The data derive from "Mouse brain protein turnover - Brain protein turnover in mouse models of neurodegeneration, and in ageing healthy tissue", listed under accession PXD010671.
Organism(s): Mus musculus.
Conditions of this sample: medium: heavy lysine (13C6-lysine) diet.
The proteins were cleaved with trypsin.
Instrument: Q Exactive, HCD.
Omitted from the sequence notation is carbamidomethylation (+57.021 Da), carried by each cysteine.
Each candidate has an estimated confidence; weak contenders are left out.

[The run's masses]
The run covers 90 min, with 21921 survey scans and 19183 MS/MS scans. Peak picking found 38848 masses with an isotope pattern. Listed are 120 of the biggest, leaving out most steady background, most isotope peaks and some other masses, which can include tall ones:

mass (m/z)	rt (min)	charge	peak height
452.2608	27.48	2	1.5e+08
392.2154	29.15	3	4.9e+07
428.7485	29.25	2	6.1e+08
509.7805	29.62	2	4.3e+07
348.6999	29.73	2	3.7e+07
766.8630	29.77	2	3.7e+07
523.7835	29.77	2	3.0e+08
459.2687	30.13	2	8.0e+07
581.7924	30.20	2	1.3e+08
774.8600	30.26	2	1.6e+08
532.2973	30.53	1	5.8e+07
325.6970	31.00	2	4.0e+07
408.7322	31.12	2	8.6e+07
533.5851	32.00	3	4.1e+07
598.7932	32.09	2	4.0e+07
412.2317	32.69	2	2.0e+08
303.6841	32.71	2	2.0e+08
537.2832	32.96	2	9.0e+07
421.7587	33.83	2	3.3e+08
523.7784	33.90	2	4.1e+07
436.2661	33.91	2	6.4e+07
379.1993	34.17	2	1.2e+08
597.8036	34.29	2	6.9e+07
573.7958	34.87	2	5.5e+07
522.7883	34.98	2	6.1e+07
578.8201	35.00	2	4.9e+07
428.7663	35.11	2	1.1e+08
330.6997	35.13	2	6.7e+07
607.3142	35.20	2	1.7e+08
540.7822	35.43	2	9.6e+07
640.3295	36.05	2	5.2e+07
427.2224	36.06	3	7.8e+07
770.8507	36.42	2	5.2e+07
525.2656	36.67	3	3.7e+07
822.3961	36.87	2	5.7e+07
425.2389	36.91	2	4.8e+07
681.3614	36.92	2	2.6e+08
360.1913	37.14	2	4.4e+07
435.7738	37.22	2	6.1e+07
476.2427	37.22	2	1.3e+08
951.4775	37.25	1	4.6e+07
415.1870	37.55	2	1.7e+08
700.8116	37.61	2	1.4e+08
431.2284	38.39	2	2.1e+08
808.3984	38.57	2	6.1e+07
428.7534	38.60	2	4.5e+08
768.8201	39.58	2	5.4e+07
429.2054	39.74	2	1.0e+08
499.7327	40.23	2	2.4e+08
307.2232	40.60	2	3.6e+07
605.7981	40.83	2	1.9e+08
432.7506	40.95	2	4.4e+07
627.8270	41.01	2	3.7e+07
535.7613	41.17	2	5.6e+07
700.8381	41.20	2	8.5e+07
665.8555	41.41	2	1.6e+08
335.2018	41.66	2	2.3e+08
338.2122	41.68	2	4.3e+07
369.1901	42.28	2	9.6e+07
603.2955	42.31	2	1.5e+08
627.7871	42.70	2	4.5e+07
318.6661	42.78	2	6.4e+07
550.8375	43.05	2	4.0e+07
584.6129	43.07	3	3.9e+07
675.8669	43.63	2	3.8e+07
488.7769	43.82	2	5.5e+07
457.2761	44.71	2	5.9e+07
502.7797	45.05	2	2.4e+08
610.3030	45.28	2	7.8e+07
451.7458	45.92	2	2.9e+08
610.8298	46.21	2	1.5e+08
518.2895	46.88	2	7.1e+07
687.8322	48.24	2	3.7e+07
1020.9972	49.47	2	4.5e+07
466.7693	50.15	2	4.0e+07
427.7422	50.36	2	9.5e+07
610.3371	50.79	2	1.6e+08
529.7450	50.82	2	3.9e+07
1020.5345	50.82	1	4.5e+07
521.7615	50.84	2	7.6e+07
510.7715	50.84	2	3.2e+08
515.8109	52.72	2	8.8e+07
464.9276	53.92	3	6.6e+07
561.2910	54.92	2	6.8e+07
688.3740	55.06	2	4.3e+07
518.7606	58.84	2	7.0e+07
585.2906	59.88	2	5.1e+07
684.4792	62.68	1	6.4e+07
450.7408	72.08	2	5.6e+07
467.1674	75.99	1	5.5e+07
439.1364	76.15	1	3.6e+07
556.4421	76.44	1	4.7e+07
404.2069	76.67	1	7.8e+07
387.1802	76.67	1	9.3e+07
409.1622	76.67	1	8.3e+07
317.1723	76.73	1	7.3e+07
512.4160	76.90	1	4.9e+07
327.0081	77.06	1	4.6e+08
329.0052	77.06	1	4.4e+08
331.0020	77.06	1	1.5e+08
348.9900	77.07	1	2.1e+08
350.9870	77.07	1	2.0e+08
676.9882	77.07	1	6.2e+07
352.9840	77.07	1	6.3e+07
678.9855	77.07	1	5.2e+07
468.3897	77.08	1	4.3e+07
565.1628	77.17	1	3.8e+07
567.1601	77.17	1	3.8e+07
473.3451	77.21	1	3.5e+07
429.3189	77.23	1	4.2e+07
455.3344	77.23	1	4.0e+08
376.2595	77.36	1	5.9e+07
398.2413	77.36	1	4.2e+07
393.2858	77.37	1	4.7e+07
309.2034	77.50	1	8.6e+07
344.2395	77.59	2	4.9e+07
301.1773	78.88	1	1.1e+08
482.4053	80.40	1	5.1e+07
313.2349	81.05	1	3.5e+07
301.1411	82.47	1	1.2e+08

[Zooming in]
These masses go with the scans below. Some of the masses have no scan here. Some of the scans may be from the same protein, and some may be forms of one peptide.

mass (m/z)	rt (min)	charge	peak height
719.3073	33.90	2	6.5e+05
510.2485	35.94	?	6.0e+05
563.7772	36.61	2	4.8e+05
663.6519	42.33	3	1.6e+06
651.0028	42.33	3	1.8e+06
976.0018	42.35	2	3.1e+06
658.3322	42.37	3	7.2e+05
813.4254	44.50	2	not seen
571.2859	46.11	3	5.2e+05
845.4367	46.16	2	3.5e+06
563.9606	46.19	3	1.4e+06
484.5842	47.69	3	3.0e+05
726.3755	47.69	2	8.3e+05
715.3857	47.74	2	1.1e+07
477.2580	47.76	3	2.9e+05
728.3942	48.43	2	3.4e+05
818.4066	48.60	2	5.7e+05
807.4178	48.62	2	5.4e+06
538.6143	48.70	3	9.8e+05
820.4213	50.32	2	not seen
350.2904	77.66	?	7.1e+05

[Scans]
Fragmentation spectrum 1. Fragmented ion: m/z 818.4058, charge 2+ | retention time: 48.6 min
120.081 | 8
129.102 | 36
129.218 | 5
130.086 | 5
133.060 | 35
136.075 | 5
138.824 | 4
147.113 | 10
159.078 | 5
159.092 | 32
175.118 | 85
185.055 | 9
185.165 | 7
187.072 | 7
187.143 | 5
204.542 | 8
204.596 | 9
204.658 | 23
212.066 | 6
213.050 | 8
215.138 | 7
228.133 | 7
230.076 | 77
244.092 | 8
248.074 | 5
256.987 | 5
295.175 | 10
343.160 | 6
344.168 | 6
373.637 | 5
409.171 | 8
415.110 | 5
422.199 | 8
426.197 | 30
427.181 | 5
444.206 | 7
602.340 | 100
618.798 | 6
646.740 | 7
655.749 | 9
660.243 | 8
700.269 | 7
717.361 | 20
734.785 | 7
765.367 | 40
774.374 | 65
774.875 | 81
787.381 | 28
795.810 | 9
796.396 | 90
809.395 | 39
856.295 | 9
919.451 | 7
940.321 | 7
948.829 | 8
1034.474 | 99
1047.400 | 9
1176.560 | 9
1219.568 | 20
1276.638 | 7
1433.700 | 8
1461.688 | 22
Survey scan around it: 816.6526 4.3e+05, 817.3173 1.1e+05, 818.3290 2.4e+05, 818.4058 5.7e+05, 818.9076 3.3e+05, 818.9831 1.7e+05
Fragment annotation: none
Sequence: unidentified

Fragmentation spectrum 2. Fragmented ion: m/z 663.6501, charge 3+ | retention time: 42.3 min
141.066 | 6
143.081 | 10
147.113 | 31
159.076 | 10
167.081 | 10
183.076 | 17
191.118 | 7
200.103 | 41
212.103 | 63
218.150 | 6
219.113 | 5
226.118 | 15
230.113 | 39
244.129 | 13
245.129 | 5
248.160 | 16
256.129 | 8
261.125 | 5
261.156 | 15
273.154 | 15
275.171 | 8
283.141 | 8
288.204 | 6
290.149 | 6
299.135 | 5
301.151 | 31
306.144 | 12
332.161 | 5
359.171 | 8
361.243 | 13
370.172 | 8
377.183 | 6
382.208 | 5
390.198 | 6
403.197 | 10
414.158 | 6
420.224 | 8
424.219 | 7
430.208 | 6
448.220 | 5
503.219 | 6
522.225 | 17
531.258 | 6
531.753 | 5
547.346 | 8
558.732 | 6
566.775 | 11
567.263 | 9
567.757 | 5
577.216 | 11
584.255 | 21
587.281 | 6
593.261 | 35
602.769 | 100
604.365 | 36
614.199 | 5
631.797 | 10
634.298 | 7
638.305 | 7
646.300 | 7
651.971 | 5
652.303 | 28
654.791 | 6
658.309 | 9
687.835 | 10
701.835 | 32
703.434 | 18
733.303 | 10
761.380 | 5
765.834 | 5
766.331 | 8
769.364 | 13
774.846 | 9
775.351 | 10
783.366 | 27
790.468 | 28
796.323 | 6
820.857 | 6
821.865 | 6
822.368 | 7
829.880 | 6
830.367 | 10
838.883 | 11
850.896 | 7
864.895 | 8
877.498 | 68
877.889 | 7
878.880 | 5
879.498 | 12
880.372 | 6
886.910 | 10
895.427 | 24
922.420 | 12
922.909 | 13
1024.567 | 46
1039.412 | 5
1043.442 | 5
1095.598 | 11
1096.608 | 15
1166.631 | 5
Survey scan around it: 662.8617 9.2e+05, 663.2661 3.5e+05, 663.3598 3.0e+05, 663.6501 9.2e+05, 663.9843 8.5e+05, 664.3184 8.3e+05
Fragment annotation:
147.113: y1
261.156: y2
424.219: y3
587.281: y4
838.883: y14^2
895.427: y15^2
200.103: b2
244.129: y2-NH3
829.880: y14-H2O^2
830.367: y14-NH3^2
886.910: y15-NH3^2
183.076: b2-NH3
Sequence: AQIQAQNPSIDVVYYNK plus a calcium ion in place of two protons (+37.947 Da), site not determined
Confidence in the match: tentative, 40%
Runners-up: something unlisted - tentative, 60%

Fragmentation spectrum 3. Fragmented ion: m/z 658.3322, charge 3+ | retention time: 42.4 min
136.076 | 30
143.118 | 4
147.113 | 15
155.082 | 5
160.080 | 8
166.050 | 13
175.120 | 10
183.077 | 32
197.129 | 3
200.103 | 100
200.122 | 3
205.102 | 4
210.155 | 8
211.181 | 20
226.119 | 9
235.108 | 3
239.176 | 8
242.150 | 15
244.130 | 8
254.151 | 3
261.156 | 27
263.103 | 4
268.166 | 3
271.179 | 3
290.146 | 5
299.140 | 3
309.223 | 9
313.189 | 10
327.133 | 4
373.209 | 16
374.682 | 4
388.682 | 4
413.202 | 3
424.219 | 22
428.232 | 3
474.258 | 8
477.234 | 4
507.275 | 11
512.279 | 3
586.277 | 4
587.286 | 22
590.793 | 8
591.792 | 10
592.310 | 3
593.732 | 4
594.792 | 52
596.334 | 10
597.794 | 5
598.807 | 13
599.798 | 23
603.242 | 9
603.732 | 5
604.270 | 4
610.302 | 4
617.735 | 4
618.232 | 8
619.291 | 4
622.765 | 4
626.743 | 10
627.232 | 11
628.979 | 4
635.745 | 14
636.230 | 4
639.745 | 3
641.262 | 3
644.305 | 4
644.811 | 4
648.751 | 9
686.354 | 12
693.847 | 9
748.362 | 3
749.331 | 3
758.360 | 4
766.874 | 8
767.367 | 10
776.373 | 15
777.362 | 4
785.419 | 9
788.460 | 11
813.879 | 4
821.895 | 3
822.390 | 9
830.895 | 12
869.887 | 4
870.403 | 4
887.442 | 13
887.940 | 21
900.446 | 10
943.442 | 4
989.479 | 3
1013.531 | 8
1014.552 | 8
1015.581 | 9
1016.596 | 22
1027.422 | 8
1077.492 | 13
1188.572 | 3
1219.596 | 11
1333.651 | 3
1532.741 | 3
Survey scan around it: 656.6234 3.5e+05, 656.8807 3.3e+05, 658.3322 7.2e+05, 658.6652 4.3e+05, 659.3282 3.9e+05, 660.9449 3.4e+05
Fragment annotation: none
Sequence: no reliable match

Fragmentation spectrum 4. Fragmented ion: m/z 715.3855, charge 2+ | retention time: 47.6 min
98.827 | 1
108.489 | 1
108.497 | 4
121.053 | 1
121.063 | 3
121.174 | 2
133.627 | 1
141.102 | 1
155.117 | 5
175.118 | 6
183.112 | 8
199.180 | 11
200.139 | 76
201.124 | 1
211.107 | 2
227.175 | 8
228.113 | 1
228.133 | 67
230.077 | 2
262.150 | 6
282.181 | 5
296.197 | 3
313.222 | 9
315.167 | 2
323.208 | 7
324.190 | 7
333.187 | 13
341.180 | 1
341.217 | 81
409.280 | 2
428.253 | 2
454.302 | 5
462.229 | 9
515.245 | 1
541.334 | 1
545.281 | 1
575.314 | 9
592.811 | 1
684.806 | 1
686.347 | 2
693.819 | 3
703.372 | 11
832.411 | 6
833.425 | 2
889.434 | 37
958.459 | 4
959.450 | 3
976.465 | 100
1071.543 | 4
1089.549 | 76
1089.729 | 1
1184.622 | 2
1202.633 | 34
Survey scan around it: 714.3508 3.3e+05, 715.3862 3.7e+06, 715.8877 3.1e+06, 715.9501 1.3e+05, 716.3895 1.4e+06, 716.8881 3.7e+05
Fragment annotation:
175.118: y1
262.150: y2
333.187: y3
462.229: y4
575.314: y5
703.372: y6
832.411: y7
889.434: y8
976.465: y9
1089.549: y10
545.281: y10^2
1202.633: y11
228.133: b2
341.217: b3
454.302: b4
541.334: b5
686.347: y6-NH3
958.459: y9-H2O
1071.543: y10-H2O
1184.622: y11-H2O
592.811: y11-H2O^2
211.107: b2-NH3
323.208: b3-H2O
324.190: b3-NH3
200.139: a2
313.222: a3
183.112: internal-LS-H2O
199.180: internal-LL-CO
201.124: internal-LS
227.175: internal-LL
Sequence: NLLLSGEQLEASR
Confidence in the match: firm, 99%
Runners-up: n/a

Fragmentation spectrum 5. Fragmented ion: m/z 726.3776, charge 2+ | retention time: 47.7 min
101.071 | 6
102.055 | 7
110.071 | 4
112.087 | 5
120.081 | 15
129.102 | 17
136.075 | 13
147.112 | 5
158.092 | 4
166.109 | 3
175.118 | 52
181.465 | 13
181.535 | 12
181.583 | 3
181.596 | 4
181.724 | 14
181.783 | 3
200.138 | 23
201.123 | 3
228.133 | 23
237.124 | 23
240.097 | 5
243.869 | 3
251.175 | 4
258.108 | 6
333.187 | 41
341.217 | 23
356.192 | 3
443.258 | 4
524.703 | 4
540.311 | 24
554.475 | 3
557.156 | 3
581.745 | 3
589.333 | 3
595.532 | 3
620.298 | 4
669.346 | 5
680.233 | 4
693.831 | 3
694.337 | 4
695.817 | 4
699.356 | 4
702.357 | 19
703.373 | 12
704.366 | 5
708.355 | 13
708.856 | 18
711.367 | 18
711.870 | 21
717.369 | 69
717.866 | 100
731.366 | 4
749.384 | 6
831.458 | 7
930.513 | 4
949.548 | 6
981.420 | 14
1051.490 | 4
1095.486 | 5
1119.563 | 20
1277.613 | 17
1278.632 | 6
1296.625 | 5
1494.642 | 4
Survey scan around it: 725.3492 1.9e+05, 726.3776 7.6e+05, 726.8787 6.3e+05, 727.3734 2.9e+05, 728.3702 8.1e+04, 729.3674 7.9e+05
Against scan 4, this peptide measures about 21.98 Da heavier. Shared peaks include scan 4's b2, b3, y1, y3 and y6.
Fragment annotation:
175.118: y1
333.187: y3
703.373: y6
669.346: y12^2
228.133: b2
341.217: b3
749.384: b7
1119.563: b10
158.092: y1-NH3
981.420: y9-NH3
731.366: b7-H2O
200.138: a2
717.369: parent-H2O^2
717.866: parent-NH3^2
201.123: internal-LS
101.071: immonium Q
102.055: immonium E
112.087: immonium R-NH3
Sequence: NLLLSGEQLEASR, carrying a sodium ion in place of a proton (+21.982 Da) at an undetermined site
Confidence in the match: good, 90%
Runners-up: n/a

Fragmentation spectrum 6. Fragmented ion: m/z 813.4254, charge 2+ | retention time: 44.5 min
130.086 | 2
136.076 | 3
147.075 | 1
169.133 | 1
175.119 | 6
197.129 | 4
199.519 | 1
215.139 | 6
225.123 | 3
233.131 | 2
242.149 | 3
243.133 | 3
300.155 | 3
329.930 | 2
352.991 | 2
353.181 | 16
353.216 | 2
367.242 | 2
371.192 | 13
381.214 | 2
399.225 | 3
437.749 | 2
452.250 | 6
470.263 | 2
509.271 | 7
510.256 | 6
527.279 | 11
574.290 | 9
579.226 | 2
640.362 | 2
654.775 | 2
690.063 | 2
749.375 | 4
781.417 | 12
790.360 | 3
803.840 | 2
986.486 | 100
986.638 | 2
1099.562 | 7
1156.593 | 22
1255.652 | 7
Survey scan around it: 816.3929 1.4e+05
Fragment annotation:
175.119: y1
574.290: y5
790.360: y7
986.486: y9
1099.562: y10
1156.593: y11
1255.652: y12
243.133: b2
371.192: b3
470.263: b4
527.279: b5
640.362: b6
225.123: b2-H2O
353.181: b3-H2O
452.250: b4-H2O
509.271: b5-H2O
510.256: b5-NH3
215.139: a2
169.133: internal-PV-CO
197.129: internal-PV
242.149: internal-LQ
Sequence: ELQVGIPVTDE[+14.0157]AGQR
Confidence in the match: good, 85%
Runners-up: something unlisted - speculative, 15%

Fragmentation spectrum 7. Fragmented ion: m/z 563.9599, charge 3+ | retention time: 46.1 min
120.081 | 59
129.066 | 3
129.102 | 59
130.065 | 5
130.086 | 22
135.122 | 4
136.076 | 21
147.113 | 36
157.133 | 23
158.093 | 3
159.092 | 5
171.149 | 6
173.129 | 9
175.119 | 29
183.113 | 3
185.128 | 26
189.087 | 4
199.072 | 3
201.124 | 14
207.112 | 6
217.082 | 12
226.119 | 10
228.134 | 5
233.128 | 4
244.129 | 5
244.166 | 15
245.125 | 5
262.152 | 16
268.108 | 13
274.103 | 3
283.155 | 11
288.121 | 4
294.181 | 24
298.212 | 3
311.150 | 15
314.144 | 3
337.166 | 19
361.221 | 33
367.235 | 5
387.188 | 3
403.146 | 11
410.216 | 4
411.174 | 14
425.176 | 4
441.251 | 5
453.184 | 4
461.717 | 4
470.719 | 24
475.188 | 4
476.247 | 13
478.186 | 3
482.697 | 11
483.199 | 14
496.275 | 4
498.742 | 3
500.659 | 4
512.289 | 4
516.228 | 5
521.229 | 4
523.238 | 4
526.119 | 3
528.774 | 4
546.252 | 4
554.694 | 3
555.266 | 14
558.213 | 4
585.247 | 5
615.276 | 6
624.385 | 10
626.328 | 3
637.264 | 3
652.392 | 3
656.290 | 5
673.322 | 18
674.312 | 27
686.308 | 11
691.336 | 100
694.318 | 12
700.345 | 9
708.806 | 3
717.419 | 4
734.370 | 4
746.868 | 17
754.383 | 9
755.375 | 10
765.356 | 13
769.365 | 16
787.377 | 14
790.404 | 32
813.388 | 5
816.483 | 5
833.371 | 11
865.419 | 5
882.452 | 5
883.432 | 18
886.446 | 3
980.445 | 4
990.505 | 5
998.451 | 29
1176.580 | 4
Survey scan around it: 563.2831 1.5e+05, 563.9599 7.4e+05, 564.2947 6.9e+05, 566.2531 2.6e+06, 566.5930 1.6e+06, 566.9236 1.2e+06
Fragment annotation:
175.119: y1
262.152: y2
361.221: y3
476.247: y4
691.336: y6
790.404: y7
990.505: y9
1176.580: y11
185.128: b2
298.212: b3
700.345: b7
787.377: b8
158.093: y1-NH3
245.125: y2-NH3
546.252: y5-NH3
673.322: y6-H2O
674.312: y6-NH3
337.166: y6-H2O^2
387.188: y7-NH3^2
886.446: y8-NH3
367.235: b4-H2O
496.275: b5-H2O
769.365: b8-H2O
882.452: b9-H2O
157.133: a2
274.103: internal-ADS
288.121: internal-SEA
403.146: internal-SEAD
Sequence: LALSEADSLVQSDVSR
Confidence in the match: firm, 99%
Runners-up: n/a

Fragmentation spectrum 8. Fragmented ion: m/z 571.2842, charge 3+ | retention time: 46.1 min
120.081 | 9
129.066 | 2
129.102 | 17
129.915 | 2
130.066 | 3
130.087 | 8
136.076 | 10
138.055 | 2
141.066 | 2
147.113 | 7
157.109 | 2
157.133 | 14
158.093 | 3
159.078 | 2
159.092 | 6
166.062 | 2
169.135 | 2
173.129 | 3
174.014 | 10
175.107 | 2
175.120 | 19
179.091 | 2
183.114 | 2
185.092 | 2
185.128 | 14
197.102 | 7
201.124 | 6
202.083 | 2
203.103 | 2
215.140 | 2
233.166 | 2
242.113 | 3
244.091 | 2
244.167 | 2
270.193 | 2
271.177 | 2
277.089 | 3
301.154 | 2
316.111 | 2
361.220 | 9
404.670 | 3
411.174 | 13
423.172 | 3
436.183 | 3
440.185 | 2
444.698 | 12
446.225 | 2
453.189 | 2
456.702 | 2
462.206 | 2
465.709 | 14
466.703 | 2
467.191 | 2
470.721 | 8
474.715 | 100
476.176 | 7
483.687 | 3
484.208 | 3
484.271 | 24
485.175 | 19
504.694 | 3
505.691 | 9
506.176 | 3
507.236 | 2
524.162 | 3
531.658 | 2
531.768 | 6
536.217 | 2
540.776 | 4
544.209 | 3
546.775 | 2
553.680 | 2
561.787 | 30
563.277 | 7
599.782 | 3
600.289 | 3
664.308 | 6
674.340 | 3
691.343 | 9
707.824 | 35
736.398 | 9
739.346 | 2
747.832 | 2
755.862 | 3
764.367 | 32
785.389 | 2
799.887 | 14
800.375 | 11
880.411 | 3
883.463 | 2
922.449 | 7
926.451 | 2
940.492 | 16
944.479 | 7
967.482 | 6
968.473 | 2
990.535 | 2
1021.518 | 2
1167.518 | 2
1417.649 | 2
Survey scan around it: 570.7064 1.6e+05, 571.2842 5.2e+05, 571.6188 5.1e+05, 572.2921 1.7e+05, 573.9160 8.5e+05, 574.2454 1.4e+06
Against scan 7, this peptide measures about 21.97 Da heavier. The peaks in common include scan 7's b2, y1, y3 and y6.
Fragment annotation:
175.120: y1
361.220: y3
563.277: y5
691.343: y6
990.535: y9
599.782: y11^2
664.308: y12^2
707.824: y13^2
764.367: y14^2
799.887: y15^2
185.128: b2
922.449: b9
1021.518: b10
157.109: y1-H2O
158.093: y1-NH3
755.862: y14-NH3^2
157.133: a2
600.289: y11^2 M+1
Sequence: LALSEADSLVQSDVSR and a sodium ion in place of a proton (+21.982 Da), position not fixed by the fragments
Confidence in the match: good, 90%
Runners-up: n/a

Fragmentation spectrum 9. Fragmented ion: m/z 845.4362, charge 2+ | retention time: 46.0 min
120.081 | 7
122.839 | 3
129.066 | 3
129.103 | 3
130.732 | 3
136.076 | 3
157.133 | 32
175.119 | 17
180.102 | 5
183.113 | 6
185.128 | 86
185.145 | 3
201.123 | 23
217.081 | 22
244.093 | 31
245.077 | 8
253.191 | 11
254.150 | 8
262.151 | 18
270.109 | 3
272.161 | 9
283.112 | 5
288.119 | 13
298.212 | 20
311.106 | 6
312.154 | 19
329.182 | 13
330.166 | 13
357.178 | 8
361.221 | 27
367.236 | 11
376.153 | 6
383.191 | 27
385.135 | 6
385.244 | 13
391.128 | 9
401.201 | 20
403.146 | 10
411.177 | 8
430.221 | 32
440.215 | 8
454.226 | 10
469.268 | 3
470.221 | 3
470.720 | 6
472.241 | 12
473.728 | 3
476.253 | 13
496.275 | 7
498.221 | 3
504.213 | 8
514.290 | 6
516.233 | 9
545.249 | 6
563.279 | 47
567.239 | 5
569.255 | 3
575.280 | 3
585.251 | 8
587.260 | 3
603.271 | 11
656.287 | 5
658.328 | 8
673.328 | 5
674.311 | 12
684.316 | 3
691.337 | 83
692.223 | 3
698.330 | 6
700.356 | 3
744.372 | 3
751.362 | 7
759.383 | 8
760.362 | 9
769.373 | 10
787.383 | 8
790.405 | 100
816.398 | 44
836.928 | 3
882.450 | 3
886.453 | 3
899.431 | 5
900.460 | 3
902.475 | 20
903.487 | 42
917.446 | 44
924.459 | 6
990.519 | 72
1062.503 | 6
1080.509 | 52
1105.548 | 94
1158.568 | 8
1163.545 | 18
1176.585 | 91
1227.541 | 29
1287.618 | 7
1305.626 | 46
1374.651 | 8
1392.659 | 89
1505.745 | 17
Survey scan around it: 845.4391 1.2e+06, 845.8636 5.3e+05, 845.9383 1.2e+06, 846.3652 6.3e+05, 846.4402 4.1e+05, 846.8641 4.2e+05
Same neutral mass as scan 7, at another charge and at about the same time. Recurring here: scan 7's b8, y1, y2, y3, y6, y7, y9 and y11.
Fragment annotation:
175.119: y1
262.151: y2
361.221: y3
563.279: y5
691.337: y6
790.405: y7
903.487: y8
990.519: y9
1105.548: y10
1176.585: y11
1305.626: y12
1392.659: y13
1505.745: y14
185.128: b2
298.212: b3
385.244: b4
514.290: b5
700.356: b7
787.383: b8
900.460: b9
673.328: y6-H2O
674.311: y6-NH3
1158.568: y11-H2O
1287.618: y12-H2O
1374.651: y13-H2O
744.372: y14-H2O^2
367.236: b4-H2O
496.275: b5-H2O
769.373: b8-H2O
882.450: b9-H2O
157.133: a2
759.383: a8
836.928: parent-NH3^2
183.113: internal-LS-H2O
201.123: internal-LS
217.081: internal-SE
254.150: internal-ALS-H2O
270.109: internal-SEA-H2O
272.161: internal-ALS
288.119: internal-SEA
312.154: internal-LSE-H2O
330.166: internal-LSE
401.201: internal-ALSE
403.146: internal-SEAD
Sequence: LALSEADSLVQSDVSR
Confidence in the match: firm, 99%
Runners-up: n/a

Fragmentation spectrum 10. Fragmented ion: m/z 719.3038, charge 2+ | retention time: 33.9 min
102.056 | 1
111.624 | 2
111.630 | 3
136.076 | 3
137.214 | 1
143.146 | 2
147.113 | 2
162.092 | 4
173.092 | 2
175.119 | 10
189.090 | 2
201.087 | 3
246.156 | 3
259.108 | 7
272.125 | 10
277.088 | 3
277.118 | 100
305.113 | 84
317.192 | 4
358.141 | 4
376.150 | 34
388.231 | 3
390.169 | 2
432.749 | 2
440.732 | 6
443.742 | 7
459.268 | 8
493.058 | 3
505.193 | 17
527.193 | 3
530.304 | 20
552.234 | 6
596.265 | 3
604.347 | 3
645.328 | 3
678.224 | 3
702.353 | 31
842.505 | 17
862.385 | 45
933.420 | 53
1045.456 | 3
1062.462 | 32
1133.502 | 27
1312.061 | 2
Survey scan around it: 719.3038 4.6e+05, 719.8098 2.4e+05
Fragment annotation:
175.119: y1
246.156: y2
317.192: y3
388.231: y4
459.268: y5
530.304: y6
645.328: y7
702.353: y8
862.385: y9
933.420: y10
1062.462: y11
1133.502: y12
305.113: b2
376.150: b3
505.193: b4
358.141: b3-H2O
277.118: a2
173.092: internal-AE-CO
201.087: internal-AE
272.125: internal-AEA
102.056: immonium E
136.076: immonium Y
Sequence: [+26.0157]-DYAEACGDAAAAAR
Confidence in the match: fair, 80%
Runners-up: something unlisted - speculative, 20%

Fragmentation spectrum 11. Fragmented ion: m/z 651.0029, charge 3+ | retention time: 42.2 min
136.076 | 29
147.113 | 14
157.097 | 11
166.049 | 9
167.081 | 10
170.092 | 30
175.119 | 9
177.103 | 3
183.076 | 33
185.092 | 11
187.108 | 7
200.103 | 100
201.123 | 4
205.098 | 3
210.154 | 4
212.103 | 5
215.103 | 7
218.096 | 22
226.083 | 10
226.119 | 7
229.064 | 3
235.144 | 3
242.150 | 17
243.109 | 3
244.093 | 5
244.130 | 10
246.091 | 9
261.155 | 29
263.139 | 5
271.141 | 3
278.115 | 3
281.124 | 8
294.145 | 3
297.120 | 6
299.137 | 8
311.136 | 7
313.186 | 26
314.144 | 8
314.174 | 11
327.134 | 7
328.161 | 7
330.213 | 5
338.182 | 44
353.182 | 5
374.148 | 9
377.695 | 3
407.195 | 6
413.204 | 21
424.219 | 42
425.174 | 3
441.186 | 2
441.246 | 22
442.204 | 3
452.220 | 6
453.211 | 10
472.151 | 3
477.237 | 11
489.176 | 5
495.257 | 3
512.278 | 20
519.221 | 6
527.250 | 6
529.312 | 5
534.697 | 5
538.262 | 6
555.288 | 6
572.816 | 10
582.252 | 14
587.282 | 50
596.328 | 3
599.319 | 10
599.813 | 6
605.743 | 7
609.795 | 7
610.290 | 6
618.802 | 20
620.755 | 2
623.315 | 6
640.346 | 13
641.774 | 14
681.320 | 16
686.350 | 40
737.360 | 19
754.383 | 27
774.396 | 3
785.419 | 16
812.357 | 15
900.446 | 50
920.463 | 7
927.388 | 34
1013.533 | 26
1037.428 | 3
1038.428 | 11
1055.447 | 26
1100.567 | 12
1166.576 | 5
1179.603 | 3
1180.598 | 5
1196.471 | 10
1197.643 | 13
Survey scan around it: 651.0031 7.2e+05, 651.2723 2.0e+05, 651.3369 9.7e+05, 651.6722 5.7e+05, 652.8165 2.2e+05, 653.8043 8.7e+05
Fragment annotation:
147.113: y1
261.155: y2
424.219: y3
587.282: y4
294.145: y4^2
686.350: y5
785.419: y6
900.446: y7
1013.533: y8
1100.567: y9
200.103: b2
313.186: b3
441.246: b4
512.278: b5
640.346: b6
754.383: b7
1166.576: b11
244.130: y2-NH3
407.195: y3-NH3
1179.603: y10-H2O
1180.598: y10-NH3
183.076: b2-NH3
495.257: b5-NH3
623.315: b6-NH3
737.360: b7-NH3
920.463: b9-H2O
157.097: internal-PS-CO
167.081: internal-PS-H2O
185.092: internal-PS
187.108: internal-DV-CO
201.123: internal-SI
212.103: internal-NP
215.103: internal-DV
235.144: internal-VY-CO
242.150: internal-QI
243.109: internal-QN
263.139: internal-VY
278.115: internal-YN
281.124: internal-NPS-H2O
299.137: internal-NPS
314.144: internal-AQN
327.134: internal-YY
328.161: internal-QAQ
413.204: internal-PSID
442.204: internal-QAQN
477.237: internal-DVVY
136.076: immonium Y
Sequence: AQIQAQNPSIDVVYYNK
Confidence in the match: firm, 99%
Runners-up: n/a
Further peaks fit a co-eluting peptide: NMQDMVEDYR (2+, m/z 650.77): y1 175.119, b2 246.091, y2 338.182, b3 374.148, y3 453.211, b4 489.176, y4 582.252, y5 681.320, y6 812.357, y7 927.388, y8 1055.447

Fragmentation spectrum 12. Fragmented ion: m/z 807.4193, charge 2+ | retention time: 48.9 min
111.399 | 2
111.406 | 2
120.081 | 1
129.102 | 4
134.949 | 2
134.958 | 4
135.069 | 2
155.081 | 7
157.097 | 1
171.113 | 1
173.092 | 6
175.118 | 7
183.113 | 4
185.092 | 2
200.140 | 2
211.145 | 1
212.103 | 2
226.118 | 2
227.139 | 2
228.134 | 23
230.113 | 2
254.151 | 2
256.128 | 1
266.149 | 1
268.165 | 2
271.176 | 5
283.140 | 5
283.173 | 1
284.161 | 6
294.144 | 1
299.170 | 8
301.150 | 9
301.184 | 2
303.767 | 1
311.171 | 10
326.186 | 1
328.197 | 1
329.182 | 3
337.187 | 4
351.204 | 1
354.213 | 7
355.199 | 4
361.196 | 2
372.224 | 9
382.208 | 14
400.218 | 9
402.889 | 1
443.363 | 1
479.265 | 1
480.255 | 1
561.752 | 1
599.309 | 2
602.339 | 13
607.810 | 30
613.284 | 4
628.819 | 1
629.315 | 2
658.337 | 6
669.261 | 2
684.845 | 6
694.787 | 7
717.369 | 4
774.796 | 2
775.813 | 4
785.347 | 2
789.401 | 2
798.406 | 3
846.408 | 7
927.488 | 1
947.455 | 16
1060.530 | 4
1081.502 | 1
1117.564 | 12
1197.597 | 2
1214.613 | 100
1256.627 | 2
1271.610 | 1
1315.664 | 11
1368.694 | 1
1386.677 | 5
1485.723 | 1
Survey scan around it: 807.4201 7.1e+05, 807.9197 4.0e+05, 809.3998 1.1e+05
Fragment annotation:
175.118: y1
361.196: y2
602.339: y4
717.369: y5
846.408: y6
947.455: y7
1060.530: y8
1117.564: y9
1214.613: y10
607.810: y10^2
1315.664: y11
658.337: y11^2
228.134: b3
299.170: b4
400.218: b5
1197.597: y10-NH3
1368.694: y12-H2O
684.845: y12-H2O^2
382.208: b5-H2O
479.265: b6-H2O
200.140: a3
271.176: a4
372.224: a5
798.406: parent-H2O^2
129.102: internal-GV-CO
155.081: internal-PG
157.097: internal-GV
171.113: internal-VA
173.092: internal-AT
256.128: internal-TPG
268.165: internal-PGL
329.182: internal-GVAT
613.284: internal-PGLTED
Sequence: AGVATPGLTEDQLWR
Confidence in the match: firm, 99%
Runners-up: n/a

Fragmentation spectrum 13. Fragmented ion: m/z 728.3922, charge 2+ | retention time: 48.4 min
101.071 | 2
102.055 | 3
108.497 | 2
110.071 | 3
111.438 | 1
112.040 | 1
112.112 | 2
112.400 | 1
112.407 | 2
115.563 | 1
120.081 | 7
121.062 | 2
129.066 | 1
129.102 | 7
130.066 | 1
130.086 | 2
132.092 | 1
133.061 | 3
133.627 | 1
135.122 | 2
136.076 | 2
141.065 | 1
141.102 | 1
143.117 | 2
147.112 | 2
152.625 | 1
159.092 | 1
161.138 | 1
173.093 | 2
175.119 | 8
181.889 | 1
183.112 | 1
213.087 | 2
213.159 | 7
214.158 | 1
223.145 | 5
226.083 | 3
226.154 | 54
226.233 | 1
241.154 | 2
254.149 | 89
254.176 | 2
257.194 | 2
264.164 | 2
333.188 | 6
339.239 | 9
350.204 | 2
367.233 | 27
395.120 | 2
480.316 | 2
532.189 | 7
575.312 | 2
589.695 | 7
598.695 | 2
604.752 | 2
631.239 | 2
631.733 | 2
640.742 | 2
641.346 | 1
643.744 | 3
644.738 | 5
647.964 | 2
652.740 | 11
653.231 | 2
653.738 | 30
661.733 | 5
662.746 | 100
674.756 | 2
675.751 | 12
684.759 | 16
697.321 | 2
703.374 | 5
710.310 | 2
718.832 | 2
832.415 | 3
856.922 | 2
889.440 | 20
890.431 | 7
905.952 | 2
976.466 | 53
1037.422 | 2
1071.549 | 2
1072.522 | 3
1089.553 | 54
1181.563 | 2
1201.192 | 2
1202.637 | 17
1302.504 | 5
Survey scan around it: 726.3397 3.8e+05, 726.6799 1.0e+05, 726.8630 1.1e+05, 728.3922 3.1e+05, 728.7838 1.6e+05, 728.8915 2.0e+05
Compared with scan 4, this peptide measures about 26.01 Da heavier. The peaks in common include that scan's y3, y5, y6, y7, y8, y9, y10 and y11. Moved by the same mass: that scan's b2 to 254.149, b3 to 367.233, b4 to 480.316.
Fragment annotation:
175.119: y1
333.188: y3
575.312: y5
703.374: y6
832.415: y7
889.440: y8
976.466: y9
1089.553: y10
1202.637: y11
141.065: b1
254.149: b2
367.233: b3
480.316: b4
1071.549: y10-H2O
1072.522: y10-NH3
350.204: b3-NH3
226.154: a2
339.239: a3
101.071: immonium Q
102.055: immonium E
Sequence: [+26.0157]-NLLLSGEQLEASR
Confidence in the match: good, 85%
Runners-up: something unlisted - speculative, 15%

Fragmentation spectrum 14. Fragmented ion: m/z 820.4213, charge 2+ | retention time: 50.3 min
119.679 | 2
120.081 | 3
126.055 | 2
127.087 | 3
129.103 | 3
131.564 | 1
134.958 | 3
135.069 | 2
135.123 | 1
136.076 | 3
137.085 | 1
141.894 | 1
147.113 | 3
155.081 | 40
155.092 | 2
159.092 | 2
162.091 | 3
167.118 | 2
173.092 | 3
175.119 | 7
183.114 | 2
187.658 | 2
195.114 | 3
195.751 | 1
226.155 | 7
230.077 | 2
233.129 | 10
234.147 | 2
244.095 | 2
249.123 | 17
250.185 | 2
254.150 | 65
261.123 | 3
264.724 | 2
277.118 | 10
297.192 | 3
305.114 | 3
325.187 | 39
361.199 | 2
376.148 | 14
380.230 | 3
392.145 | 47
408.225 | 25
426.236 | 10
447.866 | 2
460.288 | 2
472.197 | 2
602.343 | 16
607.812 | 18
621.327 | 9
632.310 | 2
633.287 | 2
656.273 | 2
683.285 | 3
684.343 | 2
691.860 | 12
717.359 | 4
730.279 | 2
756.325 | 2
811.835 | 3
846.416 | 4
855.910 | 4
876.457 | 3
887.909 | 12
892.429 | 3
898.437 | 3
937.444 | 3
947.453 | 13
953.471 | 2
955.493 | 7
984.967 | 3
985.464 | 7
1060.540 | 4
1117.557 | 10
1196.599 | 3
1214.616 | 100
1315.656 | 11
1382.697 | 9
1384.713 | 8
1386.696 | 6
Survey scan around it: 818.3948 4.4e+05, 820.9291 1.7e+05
Relative to scan 12, this peptide measures about 26.00 Da heavier. Recurring here: that scan's y5, y6, y7, y8, y9, y10, y10^2 and y11.
Fragment annotation:
175.119: y1
361.199: y2
602.343: y4
717.359: y5
846.416: y6
947.453: y7
1060.540: y8
1117.557: y9
1214.616: y10
607.812: y10^2
1315.656: y11
1386.696: y12
155.081: b2
254.150: b3
325.187: b4
426.236: b5
1196.599: y10-H2O
408.225: b5-H2O
127.087: a2
226.155: a3
297.192: a4
173.092: internal-AT
159.092: immonium W
Sequence: [+26.0157]-AGVATPGLTEDQLWR
Confidence in the match: good, 90%
Runners-up: n/a

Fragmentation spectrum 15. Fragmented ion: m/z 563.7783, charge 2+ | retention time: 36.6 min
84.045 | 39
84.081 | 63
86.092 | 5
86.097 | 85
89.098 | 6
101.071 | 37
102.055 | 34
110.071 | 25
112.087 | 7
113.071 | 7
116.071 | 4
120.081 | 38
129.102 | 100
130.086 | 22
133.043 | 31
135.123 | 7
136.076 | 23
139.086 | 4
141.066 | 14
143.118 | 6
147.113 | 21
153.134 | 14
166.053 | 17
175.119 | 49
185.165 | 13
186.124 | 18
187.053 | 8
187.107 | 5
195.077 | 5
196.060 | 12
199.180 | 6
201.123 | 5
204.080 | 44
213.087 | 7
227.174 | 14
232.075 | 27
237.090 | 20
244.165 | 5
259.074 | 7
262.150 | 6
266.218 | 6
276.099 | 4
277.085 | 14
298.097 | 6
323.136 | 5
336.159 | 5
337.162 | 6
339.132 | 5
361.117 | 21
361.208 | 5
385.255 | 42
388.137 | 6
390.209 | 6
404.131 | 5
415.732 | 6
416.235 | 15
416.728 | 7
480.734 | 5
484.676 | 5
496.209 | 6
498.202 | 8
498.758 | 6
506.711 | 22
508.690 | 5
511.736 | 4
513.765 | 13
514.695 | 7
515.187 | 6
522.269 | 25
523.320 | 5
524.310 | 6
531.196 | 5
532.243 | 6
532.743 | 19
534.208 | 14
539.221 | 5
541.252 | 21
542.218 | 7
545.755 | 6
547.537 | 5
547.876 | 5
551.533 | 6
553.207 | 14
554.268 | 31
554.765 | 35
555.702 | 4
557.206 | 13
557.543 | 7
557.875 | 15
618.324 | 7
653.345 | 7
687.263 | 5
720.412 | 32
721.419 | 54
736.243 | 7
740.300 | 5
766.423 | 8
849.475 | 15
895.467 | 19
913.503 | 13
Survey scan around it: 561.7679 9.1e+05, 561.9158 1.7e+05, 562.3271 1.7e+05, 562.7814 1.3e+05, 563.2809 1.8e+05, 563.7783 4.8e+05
Fragment annotation:
153.134: y1
266.218: y2
524.310: y4
653.345: y5
766.423: y6
895.467: y7
232.075: b2
361.117: b3
135.123: y1-H2O
133.043: a1
204.080: a2
554.765: parent-H2O^2
84.045: immonium E-H2O
86.097: immonium L/I
102.055: immonium E
Sequence: CAELEEELK[+6.0201]
Confidence in the match: tentative, 55%
Runners-up: something unlisted - tentative, 45%

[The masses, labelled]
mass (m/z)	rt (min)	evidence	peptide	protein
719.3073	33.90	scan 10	[+26.0157]-DYAEACGDAAAAAR (uncertain)	Timm29, if the peptide is right
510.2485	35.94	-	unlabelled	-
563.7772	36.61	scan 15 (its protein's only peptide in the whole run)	CAELEEELK[+6.0201] (uncertain)	Tpm1, if the peptide is right (rests on one peptide)
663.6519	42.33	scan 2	AQIQAQNPSIDVVYYNK plus a calcium ion in place of two protons (+37.947 Da), site not determined (only a guess)	Sfxn3, if the peptide is right
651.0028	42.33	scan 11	AQIQAQNPSIDVVYYNK	Sfxn3
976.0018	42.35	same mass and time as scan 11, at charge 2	AQIQAQNPSIDVVYYNK	Sfxn3
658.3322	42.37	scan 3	unlabelled	-
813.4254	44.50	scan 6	ELQVGIPVTDE[+14.0157]AGQR	Sfxn3
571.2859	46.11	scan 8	LALSEADSLVQSDVSR and a sodium ion in place of a proton (+21.982 Da), position not fixed by the fragments	Timm29
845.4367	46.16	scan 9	LALSEADSLVQSDVSR	Timm29
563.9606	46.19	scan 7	LALSEADSLVQSDVSR	Timm29
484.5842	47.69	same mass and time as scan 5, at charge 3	NLLLSGEQLEASR with a sodium ion in place of a proton (+21.982 Da); the site is not settled	Sfxn3
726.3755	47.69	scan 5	NLLLSGEQLEASR with a sodium ion in place of a proton (+21.982 Da); the site is not settled	Sfxn3
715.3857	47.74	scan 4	NLLLSGEQLEASR	Sfxn3
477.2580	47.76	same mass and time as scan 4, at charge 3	NLLLSGEQLEASR	Sfxn3
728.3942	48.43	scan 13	[+26.0157]-NLLLSGEQLEASR	Sfxn3
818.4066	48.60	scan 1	unlabelled	-
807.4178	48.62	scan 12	AGVATPGLTEDQLWR	Sfxn3
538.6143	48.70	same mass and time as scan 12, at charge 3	AGVATPGLTEDQLWR	Sfxn3
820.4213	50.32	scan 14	[+26.0157]-AGVATPGLTEDQLWR	Sfxn3
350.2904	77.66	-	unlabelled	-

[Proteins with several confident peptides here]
- Scans 4, 5, 6, 11, 12, 13 and 14: 4 peptides of Sideroflexin-3 (Sfxn3, Q91V61). These scans cover residues 35-47, 55-69, 199-213 and 303-319 of its 321 residues. Scan 2 may belong here too.